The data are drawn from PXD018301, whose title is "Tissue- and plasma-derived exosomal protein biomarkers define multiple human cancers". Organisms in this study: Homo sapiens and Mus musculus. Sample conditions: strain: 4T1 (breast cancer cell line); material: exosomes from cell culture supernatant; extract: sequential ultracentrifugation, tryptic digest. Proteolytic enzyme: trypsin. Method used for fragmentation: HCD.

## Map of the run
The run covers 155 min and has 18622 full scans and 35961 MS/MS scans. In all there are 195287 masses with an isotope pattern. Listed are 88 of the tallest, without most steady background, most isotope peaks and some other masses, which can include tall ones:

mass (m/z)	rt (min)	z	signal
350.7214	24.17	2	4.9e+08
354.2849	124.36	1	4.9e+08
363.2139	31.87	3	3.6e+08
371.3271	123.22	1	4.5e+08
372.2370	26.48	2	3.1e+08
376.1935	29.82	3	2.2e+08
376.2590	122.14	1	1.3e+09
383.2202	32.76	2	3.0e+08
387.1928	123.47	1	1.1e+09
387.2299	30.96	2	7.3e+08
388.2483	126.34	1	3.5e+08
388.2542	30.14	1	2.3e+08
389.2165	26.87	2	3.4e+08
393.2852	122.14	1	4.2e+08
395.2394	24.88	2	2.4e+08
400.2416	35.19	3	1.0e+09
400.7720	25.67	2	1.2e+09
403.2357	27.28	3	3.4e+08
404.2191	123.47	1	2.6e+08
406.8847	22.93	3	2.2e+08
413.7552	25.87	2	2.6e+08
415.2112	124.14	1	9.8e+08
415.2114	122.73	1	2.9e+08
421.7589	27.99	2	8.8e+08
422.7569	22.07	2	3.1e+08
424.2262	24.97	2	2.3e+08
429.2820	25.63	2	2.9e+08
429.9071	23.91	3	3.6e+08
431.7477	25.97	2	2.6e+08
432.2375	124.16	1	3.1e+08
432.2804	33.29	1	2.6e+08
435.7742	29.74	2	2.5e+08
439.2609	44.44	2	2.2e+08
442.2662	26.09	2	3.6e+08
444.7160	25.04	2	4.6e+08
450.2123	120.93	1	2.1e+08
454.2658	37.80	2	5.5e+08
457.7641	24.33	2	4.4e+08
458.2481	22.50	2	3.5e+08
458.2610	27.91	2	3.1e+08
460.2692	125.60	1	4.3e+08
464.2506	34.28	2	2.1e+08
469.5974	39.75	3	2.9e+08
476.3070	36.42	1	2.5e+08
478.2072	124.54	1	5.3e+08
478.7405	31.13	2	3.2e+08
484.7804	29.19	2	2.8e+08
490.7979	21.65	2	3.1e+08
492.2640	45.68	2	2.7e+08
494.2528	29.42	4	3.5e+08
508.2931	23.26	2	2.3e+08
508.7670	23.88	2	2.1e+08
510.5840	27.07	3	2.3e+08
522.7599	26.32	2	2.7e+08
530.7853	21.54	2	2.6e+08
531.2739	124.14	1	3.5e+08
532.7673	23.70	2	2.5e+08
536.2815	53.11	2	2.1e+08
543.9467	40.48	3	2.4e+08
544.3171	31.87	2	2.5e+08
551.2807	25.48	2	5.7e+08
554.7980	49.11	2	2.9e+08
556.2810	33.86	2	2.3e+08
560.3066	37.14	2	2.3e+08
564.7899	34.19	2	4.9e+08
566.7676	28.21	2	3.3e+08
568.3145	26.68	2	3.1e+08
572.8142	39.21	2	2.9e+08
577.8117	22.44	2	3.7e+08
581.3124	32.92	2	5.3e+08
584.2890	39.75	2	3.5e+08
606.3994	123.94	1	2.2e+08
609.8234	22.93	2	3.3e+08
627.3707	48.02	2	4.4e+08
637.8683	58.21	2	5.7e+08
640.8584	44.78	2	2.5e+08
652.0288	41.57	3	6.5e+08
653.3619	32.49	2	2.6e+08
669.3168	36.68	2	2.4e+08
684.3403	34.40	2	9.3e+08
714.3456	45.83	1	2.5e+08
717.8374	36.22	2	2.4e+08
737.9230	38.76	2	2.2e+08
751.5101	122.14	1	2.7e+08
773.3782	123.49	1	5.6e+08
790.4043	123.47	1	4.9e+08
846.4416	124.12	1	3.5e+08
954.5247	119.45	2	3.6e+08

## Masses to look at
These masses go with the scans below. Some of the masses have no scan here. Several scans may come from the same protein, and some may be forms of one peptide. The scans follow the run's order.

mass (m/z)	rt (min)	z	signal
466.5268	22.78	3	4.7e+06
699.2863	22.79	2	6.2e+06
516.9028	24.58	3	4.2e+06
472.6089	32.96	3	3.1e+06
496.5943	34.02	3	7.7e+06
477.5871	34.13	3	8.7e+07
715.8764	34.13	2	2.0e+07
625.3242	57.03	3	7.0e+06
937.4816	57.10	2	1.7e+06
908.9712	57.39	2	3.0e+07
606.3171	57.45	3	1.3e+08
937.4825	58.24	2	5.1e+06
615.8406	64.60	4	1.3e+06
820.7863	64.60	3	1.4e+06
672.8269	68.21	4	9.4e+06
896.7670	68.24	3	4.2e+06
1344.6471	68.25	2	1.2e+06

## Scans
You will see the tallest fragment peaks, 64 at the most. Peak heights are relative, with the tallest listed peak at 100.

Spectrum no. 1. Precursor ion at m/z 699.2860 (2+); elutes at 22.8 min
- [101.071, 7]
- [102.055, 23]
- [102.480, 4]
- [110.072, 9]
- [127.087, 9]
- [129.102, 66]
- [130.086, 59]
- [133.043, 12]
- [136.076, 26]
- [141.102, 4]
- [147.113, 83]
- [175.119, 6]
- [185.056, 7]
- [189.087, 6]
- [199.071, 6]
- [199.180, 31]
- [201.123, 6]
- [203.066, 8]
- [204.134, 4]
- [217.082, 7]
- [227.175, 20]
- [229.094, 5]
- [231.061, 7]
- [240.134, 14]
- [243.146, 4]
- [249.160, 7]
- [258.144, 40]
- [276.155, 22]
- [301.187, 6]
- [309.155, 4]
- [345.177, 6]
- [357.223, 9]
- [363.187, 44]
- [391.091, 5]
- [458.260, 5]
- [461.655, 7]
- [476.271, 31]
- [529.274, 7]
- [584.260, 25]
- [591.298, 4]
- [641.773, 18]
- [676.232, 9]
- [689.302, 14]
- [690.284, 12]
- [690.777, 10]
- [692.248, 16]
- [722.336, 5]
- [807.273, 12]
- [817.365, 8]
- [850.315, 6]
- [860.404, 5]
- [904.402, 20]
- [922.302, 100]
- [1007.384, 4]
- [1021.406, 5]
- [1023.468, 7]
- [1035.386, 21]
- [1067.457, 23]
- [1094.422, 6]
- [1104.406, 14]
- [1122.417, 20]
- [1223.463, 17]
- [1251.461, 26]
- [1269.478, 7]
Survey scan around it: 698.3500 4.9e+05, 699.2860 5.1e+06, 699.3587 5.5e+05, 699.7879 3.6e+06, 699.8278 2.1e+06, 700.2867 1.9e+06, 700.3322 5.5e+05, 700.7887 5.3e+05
Proposed sequence: DDC(cam)ERMDISEK (99%)
From: Integrin alpha-3 (Itga3, Q62470)
Peak annotations: imm E at 102.06 | y1-H2O at 129.10 | y1-NH3 at 130.09 | imm C(cam) at 133.04 | y1 at 147.11 | int SE-CO at 189.09 | int SE-H2O at 199.07 | int IS at 201.12 | a2 at 203.07 | int SE at 217.08 | b2 at 231.06 | y2-H2O at 258.14 | y2 at 276.16 | y3-H2O at 345.18 | y3 at 363.19 | b3 at 391.09 | y4-H2O at 458.26 | b7^2 at 461.66 | y4 at 476.27 | y9^2 at 584.26 | y5 at 591.30 | y10^2 at 641.77 | b5 at 676.23 | precursor-H2O^2 at 690.28 | precursor-NH3^2 at 690.78 | y6 at 722.34 | b6 at 807.27 | b7 at 922.30 | a8 at 1007.38 | b8 at 1035.39 | a9 at 1094.42 | b9-H2O at 1104.41 | b9 at 1122.42 | a10 at 1223.46 | b10 at 1251.46

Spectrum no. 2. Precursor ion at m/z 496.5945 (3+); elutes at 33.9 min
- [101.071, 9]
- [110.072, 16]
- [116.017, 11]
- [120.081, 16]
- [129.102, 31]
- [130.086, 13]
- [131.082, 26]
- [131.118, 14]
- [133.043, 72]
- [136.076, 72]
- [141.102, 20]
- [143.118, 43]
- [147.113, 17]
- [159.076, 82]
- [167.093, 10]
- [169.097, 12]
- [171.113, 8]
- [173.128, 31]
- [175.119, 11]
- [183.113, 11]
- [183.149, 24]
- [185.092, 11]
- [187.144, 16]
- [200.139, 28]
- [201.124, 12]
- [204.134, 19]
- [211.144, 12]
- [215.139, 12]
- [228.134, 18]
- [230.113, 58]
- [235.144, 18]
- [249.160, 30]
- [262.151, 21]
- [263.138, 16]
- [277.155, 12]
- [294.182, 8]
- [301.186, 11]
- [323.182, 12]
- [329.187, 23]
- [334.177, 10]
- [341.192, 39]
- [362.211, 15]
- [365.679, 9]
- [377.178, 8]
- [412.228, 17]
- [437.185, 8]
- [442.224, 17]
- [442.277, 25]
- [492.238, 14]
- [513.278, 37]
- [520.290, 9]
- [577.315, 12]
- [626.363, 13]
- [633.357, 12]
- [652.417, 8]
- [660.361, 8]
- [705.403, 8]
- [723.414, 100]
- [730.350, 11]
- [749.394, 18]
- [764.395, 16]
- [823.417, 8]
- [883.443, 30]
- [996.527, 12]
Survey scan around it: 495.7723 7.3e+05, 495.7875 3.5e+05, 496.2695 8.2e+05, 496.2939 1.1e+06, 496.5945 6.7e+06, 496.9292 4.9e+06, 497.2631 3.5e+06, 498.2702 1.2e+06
Proposed sequence: TGAVYLC(cam)PLTAH(cam)K (75%); else none of these (25%)
From: Integrin alpha-3 (Itga3, Q62470), if the peptide is right
Peak annotations: imm H at 110.07 | y1-H2O at 129.10 | y1-NH3 at 130.09 | a2 at 131.08 | imm C(cam) at 133.04 | imm Y at 136.08 | int AV-CO at 143.12 | y1 at 147.11 | b2 at 159.08 | int AV at 171.11 | int PL-CO at 183.15 | int LT-CO at 187.14 | int PL at 211.14 | int LT at 215.14 | int GAV at 228.13 | b3 at 230.11 | int VY-CO at 235.14 | int YL-CO at 249.16 | int VY at 263.14 | int YL at 277.16 | y2-H2O at 323.18 | int AVY at 334.18 | y2 at 341.19 | y6^2 at 362.21 | y3 at 412.23 | int YLC(cam) at 437.19 | y7^2 at 442.22 | y4 at 513.28 | y5 at 626.36 | y6-H2O at 705.40 | y6 at 723.41 | y7 at 883.44 | y8 at 996.53

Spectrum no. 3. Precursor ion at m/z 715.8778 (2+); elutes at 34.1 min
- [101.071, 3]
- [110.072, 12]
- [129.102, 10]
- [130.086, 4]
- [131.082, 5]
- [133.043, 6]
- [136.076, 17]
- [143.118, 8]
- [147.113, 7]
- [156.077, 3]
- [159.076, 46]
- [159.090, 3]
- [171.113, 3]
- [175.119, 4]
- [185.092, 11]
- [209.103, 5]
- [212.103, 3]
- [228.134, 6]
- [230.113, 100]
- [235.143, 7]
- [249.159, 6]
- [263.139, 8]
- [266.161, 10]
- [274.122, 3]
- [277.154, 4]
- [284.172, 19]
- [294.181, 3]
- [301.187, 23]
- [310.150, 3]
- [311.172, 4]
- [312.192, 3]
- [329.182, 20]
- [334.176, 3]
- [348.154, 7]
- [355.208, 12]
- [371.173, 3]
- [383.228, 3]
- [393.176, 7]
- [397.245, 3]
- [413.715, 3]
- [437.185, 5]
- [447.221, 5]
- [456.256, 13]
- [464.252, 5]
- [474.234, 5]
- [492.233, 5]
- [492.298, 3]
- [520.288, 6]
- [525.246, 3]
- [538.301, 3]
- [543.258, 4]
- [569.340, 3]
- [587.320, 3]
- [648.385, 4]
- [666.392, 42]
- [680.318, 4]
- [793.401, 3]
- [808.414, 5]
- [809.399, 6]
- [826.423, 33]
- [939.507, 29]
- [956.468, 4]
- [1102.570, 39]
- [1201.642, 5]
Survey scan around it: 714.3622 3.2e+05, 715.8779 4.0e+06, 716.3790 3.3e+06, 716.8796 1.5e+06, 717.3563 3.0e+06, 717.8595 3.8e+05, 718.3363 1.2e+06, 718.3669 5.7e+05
Proposed sequence: TGAVYLC(cam)PLTAHK (99%)
From: Integrin alpha-3 (Itga3, Q62470)
Peak annotations: imm H at 110.07 | y1-H2O at 129.10 | y1-NH3 at 130.09 | a2 at 131.08 | imm C(cam) at 133.04 | imm Y at 136.08 | int AV-CO at 143.12 | y1 at 147.11 | b2 at 159.08 | int AV at 171.11 | int AH at 209.10 | b3-H2O at 212.10 | int GAV at 228.13 | b3 at 230.11 | int VY-CO at 235.14 | int YL-CO at 249.16 | int VY at 263.14 | y2-H2O at 266.16 | int LC(cam) at 274.12 | int YL at 277.15 | y2 at 284.17 | int PLT-H2O at 294.18 | a4 at 301.19 | int TAH at 310.15 | b4-H2O at 311.17 | int PLT at 312.19 | b4 at 329.18 | int AVY at 334.18 | y3 at 355.21 | int LC(cam)P at 371.17 | int PLTA at 383.23 | y7^2 at 413.72 | int YLC(cam) at 437.19 | y4 at 456.26 | b5-H2O at 474.23 | int PLTAH at 520.29 | y5 at 569.34 | b6-H2O at 587.32 | y6-H2O at 648.39 | y6 at 666.39 | y7-H2O at 808.41 | y7-NH3 at 809.40 | y7 at 826.42 | y8 at 939.51 | y9 at 1102.57 | y10 at 1201.64

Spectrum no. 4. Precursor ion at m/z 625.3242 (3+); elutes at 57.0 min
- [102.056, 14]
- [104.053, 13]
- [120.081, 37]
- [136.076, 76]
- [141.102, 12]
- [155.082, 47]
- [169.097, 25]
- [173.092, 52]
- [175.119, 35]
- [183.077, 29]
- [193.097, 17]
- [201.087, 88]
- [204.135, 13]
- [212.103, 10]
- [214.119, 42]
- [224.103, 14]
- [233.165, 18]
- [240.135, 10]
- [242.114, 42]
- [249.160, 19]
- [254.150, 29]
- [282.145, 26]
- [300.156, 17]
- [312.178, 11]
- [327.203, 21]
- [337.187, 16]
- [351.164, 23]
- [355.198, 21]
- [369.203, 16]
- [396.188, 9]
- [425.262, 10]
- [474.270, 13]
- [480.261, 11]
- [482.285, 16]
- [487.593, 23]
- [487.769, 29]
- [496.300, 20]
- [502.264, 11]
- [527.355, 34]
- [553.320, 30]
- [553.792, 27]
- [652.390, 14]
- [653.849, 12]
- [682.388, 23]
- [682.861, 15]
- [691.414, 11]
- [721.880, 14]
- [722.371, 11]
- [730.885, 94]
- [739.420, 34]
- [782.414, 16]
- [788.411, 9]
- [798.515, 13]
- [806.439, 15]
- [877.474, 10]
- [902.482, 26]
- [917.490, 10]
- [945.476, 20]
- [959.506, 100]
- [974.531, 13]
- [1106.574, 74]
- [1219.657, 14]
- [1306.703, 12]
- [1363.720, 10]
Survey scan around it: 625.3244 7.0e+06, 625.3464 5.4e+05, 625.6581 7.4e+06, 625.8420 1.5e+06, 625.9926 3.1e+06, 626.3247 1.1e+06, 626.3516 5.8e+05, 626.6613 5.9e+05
Proposed sequence: EAVNPGSLFGYSVALH(cam)R (65%); else none of these (35%)
From: Integrin alpha-3 (Itga3, Q62470), if the peptide is right
Peak annotations: a1 at 102.06 | imm F at 120.08 | imm Y at 136.08 | int PG at 155.08 | a2 at 173.09 | y1 at 175.12 | b2-H2O at 183.08 | b2 at 201.09 | int NP at 212.10 | int VN at 214.12 | int PGS-H2O at 224.10 | int PGS at 242.11 | b3-H2O at 282.15 | b3 at 300.16 | int PGSL at 355.20 | y2 at 369.20 | b4-H2O at 396.19 | y8^2 at 480.26 | y3 at 482.29 | int PGSLF at 502.26 | y4 at 553.32 | y9^2 at 553.79 | y5 at 652.39 | y11^2 at 653.85 | y13-H2O^2 at 721.88 | y13-NH3^2 at 722.37 | y13^2 at 730.89 | y6 at 739.42 | y7 at 902.48 | y8 at 959.51 | y9 at 1106.57 | y10 at 1219.66 | y11 at 1306.70 | y12 at 1363.72

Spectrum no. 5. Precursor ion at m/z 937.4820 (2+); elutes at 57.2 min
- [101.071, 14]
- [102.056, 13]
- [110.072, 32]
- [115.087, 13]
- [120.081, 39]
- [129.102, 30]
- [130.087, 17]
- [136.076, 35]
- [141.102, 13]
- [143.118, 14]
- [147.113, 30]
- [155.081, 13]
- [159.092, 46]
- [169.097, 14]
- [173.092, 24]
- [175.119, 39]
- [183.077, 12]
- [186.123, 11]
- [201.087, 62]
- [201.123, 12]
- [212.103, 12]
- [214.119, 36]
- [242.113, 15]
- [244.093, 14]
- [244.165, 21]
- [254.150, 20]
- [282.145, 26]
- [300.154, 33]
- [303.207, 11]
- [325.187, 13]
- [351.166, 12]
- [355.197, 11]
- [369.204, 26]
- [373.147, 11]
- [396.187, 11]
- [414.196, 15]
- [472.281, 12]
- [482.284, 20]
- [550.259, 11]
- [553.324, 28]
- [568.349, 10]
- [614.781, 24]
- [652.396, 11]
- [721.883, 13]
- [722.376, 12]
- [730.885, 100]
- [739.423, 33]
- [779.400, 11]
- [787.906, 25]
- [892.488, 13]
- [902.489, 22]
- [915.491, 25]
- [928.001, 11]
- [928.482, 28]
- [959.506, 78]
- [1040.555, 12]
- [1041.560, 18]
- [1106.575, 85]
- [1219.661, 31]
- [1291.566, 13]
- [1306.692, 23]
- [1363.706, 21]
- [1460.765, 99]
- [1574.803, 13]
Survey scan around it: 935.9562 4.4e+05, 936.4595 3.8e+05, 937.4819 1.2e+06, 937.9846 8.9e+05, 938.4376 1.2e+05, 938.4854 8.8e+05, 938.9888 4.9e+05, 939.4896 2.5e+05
Proposed sequence: EAVNPGSLFGYSVALH(cam)R (90%)
From: Integrin alpha-3 (Itga3, Q62470)
Peak annotations: a1 at 102.06 | imm H at 110.07 | imm F at 120.08 | imm Y at 136.08 | int PG at 155.08 | a2 at 173.09 | y1 at 175.12 | b2-H2O at 183.08 | int VN-CO at 186.12 | b2 at 201.09 | int SL at 201.12 | int NP at 212.10 | int VN at 214.12 | int PGS at 242.11 | b3-H2O at 282.15 | b3 at 300.15 | int PGSL at 355.20 | y2 at 369.20 | b4-H2O at 396.19 | b4 at 414.20 | y3 at 482.28 | b6-H2O at 550.26 | y4 at 553.32 | y5 at 652.40 | y13-H2O^2 at 721.88 | y13-NH3^2 at 722.38 | y13^2 at 730.89 | y6 at 739.42 | y14-NH3^2 at 779.40 | y14^2 at 787.91 | y7 at 902.49 | precursor-H2O^2 at 928.48 | y8 at 959.51 | y9 at 1106.58 | y10 at 1219.66 | y11 at 1306.69 | y12 at 1363.71 | y13 at 1460.77 | y14 at 1574.80

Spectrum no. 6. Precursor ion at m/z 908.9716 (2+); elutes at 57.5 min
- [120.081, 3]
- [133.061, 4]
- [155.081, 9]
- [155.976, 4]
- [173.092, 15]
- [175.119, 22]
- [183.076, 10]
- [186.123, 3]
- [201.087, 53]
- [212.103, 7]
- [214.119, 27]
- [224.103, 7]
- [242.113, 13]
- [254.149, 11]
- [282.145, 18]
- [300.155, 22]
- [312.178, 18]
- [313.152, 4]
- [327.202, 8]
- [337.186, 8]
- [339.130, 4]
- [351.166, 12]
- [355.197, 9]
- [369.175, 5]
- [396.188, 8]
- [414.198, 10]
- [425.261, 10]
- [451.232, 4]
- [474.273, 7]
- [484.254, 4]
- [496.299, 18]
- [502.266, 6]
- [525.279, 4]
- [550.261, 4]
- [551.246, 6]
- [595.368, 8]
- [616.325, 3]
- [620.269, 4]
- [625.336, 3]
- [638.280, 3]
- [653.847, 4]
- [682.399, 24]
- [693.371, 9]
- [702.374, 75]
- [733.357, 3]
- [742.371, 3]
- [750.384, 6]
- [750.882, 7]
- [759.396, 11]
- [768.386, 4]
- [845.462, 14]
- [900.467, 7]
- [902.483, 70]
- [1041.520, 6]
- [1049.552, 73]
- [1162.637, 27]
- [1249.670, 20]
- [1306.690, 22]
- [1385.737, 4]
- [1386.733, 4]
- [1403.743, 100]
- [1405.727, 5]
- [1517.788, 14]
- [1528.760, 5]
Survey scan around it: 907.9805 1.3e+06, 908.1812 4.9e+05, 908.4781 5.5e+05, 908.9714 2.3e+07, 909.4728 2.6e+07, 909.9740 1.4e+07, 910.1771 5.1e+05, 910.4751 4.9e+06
Compared with scan 5, this peptide measures about 57.02 Da lighter. Shared peaks include that scan's b2, b3, b4 and y1. Moved by the same mass: that scan's y2 to 312.18, y3 to 425.26, y4 to 496.30, y5 to 595.37, y6 to 682.40.
Proposed sequence: EAVNPGSLFGYSVALHR (99%)
From: Integrin alpha-3 (Itga3, Q62470)
Peak annotations: imm F at 120.08 | int PG at 155.08 | a2 at 173.09 | y1 at 175.12 | b2-H2O at 183.08 | int VN-CO at 186.12 | b2 at 201.09 | int NP at 212.10 | int VN at 214.12 | int PGS-H2O at 224.10 | int PGS at 242.11 | b3-H2O at 282.15 | b3 at 300.16 | y2 at 312.18 | int PGSL at 355.20 | b4-H2O at 396.19 | b4 at 414.20 | y3 at 425.26 | y4 at 496.30 | int PGSLF at 502.27 | y9^2 at 525.28 | b6-H2O at 550.26 | b6-NH3 at 551.25 | y5 at 595.37 | y11^2 at 625.34 | b7-NH3 at 638.28 | y12^2 at 653.85 | y6 at 682.40 | y13-H2O^2 at 693.37 | y13^2 at 702.37 | b8-H2O at 750.38 | y14-NH3^2 at 750.88 | y14^2 at 759.40 | b8 at 768.39 | y7 at 845.46 | y8 at 902.48 | y9 at 1049.55 | y10 at 1162.64 | y11 at 1249.67 | y12 at 1306.69 | y13-H2O at 1385.74 | y13-H2O iso1 at 1386.73 | y13 at 1403.74 | y14 at 1517.79

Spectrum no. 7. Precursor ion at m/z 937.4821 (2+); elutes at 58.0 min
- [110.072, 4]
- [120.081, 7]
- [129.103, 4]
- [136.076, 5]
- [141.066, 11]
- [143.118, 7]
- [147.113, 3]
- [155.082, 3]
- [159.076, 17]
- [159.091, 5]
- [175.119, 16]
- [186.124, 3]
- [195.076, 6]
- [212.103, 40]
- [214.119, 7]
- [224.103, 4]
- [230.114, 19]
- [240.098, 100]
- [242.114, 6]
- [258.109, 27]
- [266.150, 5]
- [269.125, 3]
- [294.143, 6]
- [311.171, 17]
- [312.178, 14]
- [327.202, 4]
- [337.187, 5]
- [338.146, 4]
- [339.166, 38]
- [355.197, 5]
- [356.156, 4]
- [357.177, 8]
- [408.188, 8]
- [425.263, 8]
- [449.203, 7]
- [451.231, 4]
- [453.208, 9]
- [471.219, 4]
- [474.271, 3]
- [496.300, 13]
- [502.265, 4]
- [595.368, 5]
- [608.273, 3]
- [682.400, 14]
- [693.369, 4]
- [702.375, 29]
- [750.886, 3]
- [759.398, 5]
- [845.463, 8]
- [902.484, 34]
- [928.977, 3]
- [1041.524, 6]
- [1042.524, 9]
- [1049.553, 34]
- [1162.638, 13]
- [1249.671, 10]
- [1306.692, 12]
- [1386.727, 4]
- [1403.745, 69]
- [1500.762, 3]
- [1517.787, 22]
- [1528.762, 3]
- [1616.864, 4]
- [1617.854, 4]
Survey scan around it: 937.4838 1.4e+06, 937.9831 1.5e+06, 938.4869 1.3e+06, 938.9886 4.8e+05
Compared with scan 6, this peptide measures about 57.02 Da heavier. The peaks in common include scan 6's y9, y10, y11, y12, y13, y13^2, y14 and y14^2. Moved by the same mass: scan 6's b2 to 258.11, b3 to 357.18, b4 to 471.22.
Proposed sequence: E(cam)AVNPGSLFGYSVALHR (50%); else (cam)-EAVNPGSLFGYSVALHR (10%); else none of these (40%)
From: Integrin alpha-3 (Itga3, Q62470), if the peptide is right
Peak annotations (first sequence): imm H at 110.07 | imm F at 120.08 | imm Y at 136.08 | int PG at 155.08 | a1 at 159.08 | y1 at 175.12 | int VN-CO at 186.12 | int NP at 212.10 | int VN at 214.12 | int PGS-H2O at 224.10 | a2 at 230.11 | b2-H2O at 240.10 | int PGS at 242.11 | b2 at 258.11 | int NPG at 269.13 | int VNP at 311.17 | y2 at 312.18 | b3-H2O at 339.17 | int PGSL at 355.20 | int NPGS at 356.16 | b3 at 357.18 | y3 at 425.26 | b4-H2O at 453.21 | b4 at 471.22 | y4 at 496.30 | int PGSLF at 502.27 | y5 at 595.37 | b6-NH3 at 608.27 | y6 at 682.40 | y13-H2O^2 at 693.37 | y13^2 at 702.38 | y14-NH3^2 at 750.89 | y14^2 at 759.40 | y7 at 845.46 | y8 at 902.48 | precursor-NH3^2 at 928.98 | y9 at 1049.55 | y10 at 1162.64 | y11 at 1249.67 | y12 at 1306.69 | y13-NH3 at 1386.73 | y13 at 1403.75 | y14-NH3 at 1500.76 | y14 at 1517.79 | y15 at 1616.86 | y15 iso1 at 1617.85

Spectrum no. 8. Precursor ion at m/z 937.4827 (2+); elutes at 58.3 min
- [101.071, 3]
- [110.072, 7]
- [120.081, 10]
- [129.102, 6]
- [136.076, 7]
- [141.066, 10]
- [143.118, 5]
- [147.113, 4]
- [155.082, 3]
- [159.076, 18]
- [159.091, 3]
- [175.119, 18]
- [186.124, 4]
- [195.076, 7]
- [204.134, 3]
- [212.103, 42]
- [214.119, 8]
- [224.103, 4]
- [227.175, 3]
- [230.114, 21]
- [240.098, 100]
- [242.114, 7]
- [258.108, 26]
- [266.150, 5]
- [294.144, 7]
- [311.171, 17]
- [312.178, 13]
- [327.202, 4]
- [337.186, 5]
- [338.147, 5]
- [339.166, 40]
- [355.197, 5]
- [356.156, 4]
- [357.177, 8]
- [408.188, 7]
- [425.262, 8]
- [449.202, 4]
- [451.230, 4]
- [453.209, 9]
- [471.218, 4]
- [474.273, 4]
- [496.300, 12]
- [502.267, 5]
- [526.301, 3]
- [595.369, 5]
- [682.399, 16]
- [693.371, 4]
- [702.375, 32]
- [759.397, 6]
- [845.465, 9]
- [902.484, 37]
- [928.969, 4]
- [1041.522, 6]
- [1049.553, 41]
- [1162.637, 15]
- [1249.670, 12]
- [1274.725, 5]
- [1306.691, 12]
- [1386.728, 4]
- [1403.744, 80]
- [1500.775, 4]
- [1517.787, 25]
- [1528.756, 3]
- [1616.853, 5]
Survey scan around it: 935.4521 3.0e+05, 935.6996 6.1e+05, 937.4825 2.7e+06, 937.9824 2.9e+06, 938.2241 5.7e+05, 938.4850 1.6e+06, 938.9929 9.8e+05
Relative to scan 6, this peptide measures about 57.02 Da heavier. Recurring here: scan 6's y9, y10, y11, y12, y13, y13^2, y14 and y14^2. Moved by the same mass: that scan's b2 to 258.11, b3 to 357.18, b4 to 471.22.
Proposed sequence: E(cam)AVNPGSLFGYSVALHR (50%); else (cam)-EAVNPGSLFGYSVALHR (10%); else none of these (40%)
From: Integrin alpha-3 (Itga3, Q62470), if the peptide is right
Peak annotations (first sequence): imm H at 110.07 | imm F at 120.08 | imm Y at 136.08 | int PG at 155.08 | a1 at 159.08 | y1 at 175.12 | int VN-CO at 186.12 | int NP at 212.10 | int VN at 214.12 | int PGS-H2O at 224.10 | a2 at 230.11 | b2-H2O at 240.10 | int PGS at 242.11 | b2 at 258.11 | int VNP at 311.17 | y2 at 312.18 | b3-H2O at 339.17 | int PGSL at 355.20 | int NPGS at 356.16 | b3 at 357.18 | y3 at 425.26 | b4-H2O at 453.21 | b4 at 471.22 | y4 at 496.30 | int PGSLF at 502.27 | y5 at 595.37 | y6 at 682.40 | y13-H2O^2 at 693.37 | y13^2 at 702.38 | y14^2 at 759.40 | y7 at 845.47 | y8 at 902.48 | precursor-NH3^2 at 928.97 | y9 at 1049.55 | y10 at 1162.64 | y11 at 1249.67 | y12 at 1306.69 | y13-NH3 at 1386.73 | y13 at 1403.74 | y14 at 1517.79 | y15 at 1616.85

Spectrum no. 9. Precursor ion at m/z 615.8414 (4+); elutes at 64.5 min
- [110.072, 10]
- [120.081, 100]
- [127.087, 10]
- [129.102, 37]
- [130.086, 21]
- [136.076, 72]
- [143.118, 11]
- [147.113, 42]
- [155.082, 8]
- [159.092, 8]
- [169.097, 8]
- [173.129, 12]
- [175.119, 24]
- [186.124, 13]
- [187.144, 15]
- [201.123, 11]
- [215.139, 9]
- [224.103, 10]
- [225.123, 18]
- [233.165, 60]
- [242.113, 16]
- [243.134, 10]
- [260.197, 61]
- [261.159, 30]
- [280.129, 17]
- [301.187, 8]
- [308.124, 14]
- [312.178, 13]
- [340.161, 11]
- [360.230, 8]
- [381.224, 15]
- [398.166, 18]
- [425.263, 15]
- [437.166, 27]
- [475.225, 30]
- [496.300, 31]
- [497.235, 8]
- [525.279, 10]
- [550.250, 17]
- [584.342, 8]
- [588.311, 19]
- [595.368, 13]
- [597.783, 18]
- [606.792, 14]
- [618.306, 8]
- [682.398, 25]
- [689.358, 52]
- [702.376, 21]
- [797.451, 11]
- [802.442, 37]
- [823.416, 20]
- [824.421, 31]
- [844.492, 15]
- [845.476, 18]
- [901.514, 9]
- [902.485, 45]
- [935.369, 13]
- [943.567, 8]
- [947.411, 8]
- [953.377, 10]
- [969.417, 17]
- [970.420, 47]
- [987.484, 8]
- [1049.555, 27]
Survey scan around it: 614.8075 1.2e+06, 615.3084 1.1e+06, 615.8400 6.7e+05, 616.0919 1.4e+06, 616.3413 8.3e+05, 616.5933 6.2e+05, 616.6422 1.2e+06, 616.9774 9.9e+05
Proposed sequence: FLVVK(cam)EAVNPGSLFGYSVALHR (45%); else FLVVKE(cam)AVNPGSLFGYSVALHR (30%); else none of these (25%)
From: Integrin alpha-3 (Itga3, Q62470), if the peptide is right
Peak annotations (first sequence): imm H at 110.07 | imm F at 120.08 | int PG-CO at 127.09 | imm Y at 136.08 | int PG at 155.08 | int SL-CO at 173.13 | y1 at 175.12 | int SL at 201.12 | int PGS-H2O at 224.10 | a2 at 233.17 | int PGS at 242.11 | b2 at 261.16 | int GYS at 308.12 | y2 at 312.18 | b3 at 360.23 | y3 at 425.26 | y4 at 496.30 | y9^2 at 525.28 | y5 at 595.37 | y6 at 682.40 | y13^2 at 702.38 | b7 at 844.49 | y8 at 902.49 | b8 at 943.57 | y9 at 1049.56

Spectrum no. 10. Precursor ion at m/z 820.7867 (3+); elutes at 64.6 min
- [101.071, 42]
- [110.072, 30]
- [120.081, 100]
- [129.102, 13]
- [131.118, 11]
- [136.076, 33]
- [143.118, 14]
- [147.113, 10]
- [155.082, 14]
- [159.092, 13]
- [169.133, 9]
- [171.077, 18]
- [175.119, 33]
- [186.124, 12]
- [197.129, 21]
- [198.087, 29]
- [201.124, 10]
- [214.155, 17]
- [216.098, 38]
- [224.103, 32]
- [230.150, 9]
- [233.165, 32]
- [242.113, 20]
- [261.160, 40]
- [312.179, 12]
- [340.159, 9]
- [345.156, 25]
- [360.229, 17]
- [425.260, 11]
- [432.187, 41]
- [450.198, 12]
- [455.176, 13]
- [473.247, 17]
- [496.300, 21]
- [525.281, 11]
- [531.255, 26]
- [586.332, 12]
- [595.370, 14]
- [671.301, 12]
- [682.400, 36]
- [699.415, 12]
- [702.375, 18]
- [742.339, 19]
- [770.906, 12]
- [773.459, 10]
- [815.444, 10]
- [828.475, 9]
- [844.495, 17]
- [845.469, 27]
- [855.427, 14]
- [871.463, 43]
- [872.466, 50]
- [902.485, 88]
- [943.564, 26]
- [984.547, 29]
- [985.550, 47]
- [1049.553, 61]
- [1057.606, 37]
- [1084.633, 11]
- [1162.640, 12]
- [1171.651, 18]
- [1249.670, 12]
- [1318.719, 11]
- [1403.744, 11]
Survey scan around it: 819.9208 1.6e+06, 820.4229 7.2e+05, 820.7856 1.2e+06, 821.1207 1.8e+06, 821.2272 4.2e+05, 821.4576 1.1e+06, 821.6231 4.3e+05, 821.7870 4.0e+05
Proposed sequence: FLVVK(cam)EAVNPGSLFGYSVALHR (45%); else FLVVKE(cam)AVNPGSLFGYSVALHR (30%); else none of these (25%)
From: Integrin alpha-3 (Itga3, Q62470), if the peptide is right
Peak annotations (first sequence): imm H at 110.07 | imm F at 120.08 | imm Y at 136.08 | int PG at 155.08 | y1 at 175.12 | int SL at 201.12 | int PGS-H2O at 224.10 | a2 at 233.17 | int PGS at 242.11 | b2 at 261.16 | y2 at 312.18 | b3 at 360.23 | y3 at 425.26 | y4 at 496.30 | y9^2 at 525.28 | y5 at 595.37 | y6 at 682.40 | y13^2 at 702.38 | b6 at 773.46 | b7 at 844.50 | y7 at 845.47 | y8 at 902.49 | b8 at 943.56 | y9 at 1049.55 | b9 at 1057.61 | y10 at 1162.64 | y11 at 1249.67 | y13 at 1403.74

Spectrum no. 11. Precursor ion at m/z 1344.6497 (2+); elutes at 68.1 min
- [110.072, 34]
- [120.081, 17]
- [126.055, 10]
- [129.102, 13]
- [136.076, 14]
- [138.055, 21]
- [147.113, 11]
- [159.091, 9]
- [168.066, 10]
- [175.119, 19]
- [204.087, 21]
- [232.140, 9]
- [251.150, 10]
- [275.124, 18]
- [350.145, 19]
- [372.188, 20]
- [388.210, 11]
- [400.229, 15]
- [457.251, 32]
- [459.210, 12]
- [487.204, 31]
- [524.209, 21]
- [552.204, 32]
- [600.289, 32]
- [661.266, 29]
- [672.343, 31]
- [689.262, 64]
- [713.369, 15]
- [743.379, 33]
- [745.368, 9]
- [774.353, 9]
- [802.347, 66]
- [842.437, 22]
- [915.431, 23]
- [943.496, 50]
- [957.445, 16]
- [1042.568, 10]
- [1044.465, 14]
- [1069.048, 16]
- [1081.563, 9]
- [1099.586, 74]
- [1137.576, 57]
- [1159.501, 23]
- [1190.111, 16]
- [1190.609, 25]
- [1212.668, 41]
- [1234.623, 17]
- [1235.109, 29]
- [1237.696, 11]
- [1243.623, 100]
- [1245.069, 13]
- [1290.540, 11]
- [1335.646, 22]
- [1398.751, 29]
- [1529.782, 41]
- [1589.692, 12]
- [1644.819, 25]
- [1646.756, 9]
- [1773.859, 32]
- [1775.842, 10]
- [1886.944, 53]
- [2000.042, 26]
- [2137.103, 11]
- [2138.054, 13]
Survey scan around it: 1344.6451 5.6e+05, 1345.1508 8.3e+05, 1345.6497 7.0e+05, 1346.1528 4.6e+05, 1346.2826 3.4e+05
Proposed sequence: SDPDHHIIEDMWLGVTVASQGPAGR (99%)
From: Integrin alpha-3 (Itga3, Q62470)
Peak annotations: imm H at 110.07 | imm W at 159.09 | y1 at 175.12 | y2 at 232.14 | int HI at 251.15 | int HH at 275.12 | int PDH at 350.15 | int HHI at 388.21 | y4 at 400.23 | y5 at 457.25 | int PDHH at 487.20 | a5 at 524.21 | b5 at 552.20 | int PDHHI at 600.29 | a6 at 661.27 | y7 at 672.34 | b6 at 689.26 | int PDHHII at 713.37 | y8 at 743.38 | a7 at 774.35 | b7 at 802.35 | y9 at 842.44 | b8 at 915.43 | y10 at 943.50 | y11 at 1042.57 | b9 at 1044.47 | y20^2 at 1069.05 | y12-H2O at 1081.56 | y12 at 1099.59 | y21^2 at 1137.58 | b10 at 1159.50 | y13 at 1212.67 | y23-H2O^2 at 1234.62 | y23-NH3^2 at 1235.11 | y23^2 at 1243.62 | b11 at 1290.54 | precursor-H2O^2 at 1335.65 | y14 at 1398.75 | y15 at 1529.78 | b13 at 1589.69 | y16 at 1644.82 | y17 at 1773.86 | y18 at 1886.94 | y19 at 2000.04 | y20 at 2137.10

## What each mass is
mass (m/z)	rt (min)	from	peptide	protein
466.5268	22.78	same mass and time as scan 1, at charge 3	DDC(cam)ERMDISEK	Itga3
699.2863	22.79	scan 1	DDC(cam)ERMDISEK	Itga3
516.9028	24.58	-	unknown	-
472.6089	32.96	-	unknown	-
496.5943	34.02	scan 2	TGAVYLC(cam)PLTAH(cam)K (uncertain)	Itga3, if the peptide is right
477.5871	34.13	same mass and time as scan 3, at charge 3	TGAVYLC(cam)PLTAHK	Itga3
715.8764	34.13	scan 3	TGAVYLC(cam)PLTAHK	Itga3
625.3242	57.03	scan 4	EAVNPGSLFGYSVALH(cam)R (uncertain)	Itga3, if the peptide is right
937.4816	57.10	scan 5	EAVNPGSLFGYSVALH(cam)R	Itga3
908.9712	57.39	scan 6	EAVNPGSLFGYSVALHR	Itga3
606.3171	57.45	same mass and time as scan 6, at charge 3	EAVNPGSLFGYSVALHR	Itga3
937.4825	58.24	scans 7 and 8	E(cam)AVNPGSLFGYSVALHR (uncertain)	Itga3, if the peptide is right
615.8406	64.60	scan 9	FLVVK(cam)EAVNPGSLFGYSVALHR (only a guess)	Itga3, if the peptide is right
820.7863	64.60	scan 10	FLVVK(cam)EAVNPGSLFGYSVALHR (only a guess)	Itga3, if the peptide is right
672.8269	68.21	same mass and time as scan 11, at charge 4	SDPDHHIIEDMWLGVTVASQGPAGR	Itga3
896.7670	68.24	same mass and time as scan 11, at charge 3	SDPDHHIIEDMWLGVTVASQGPAGR	Itga3
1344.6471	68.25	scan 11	SDPDHHIIEDMWLGVTVASQGPAGR	Itga3

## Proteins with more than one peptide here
- Scans 1, 3, 5, 6 and 11: 4 peptides of Integrin alpha-3 (Itga3, Q62470). These scans cover residues 44-60 and 88-136 of its 1053 residues. Scans 2, 4, 7, 8, 9 and 10 may belong here too.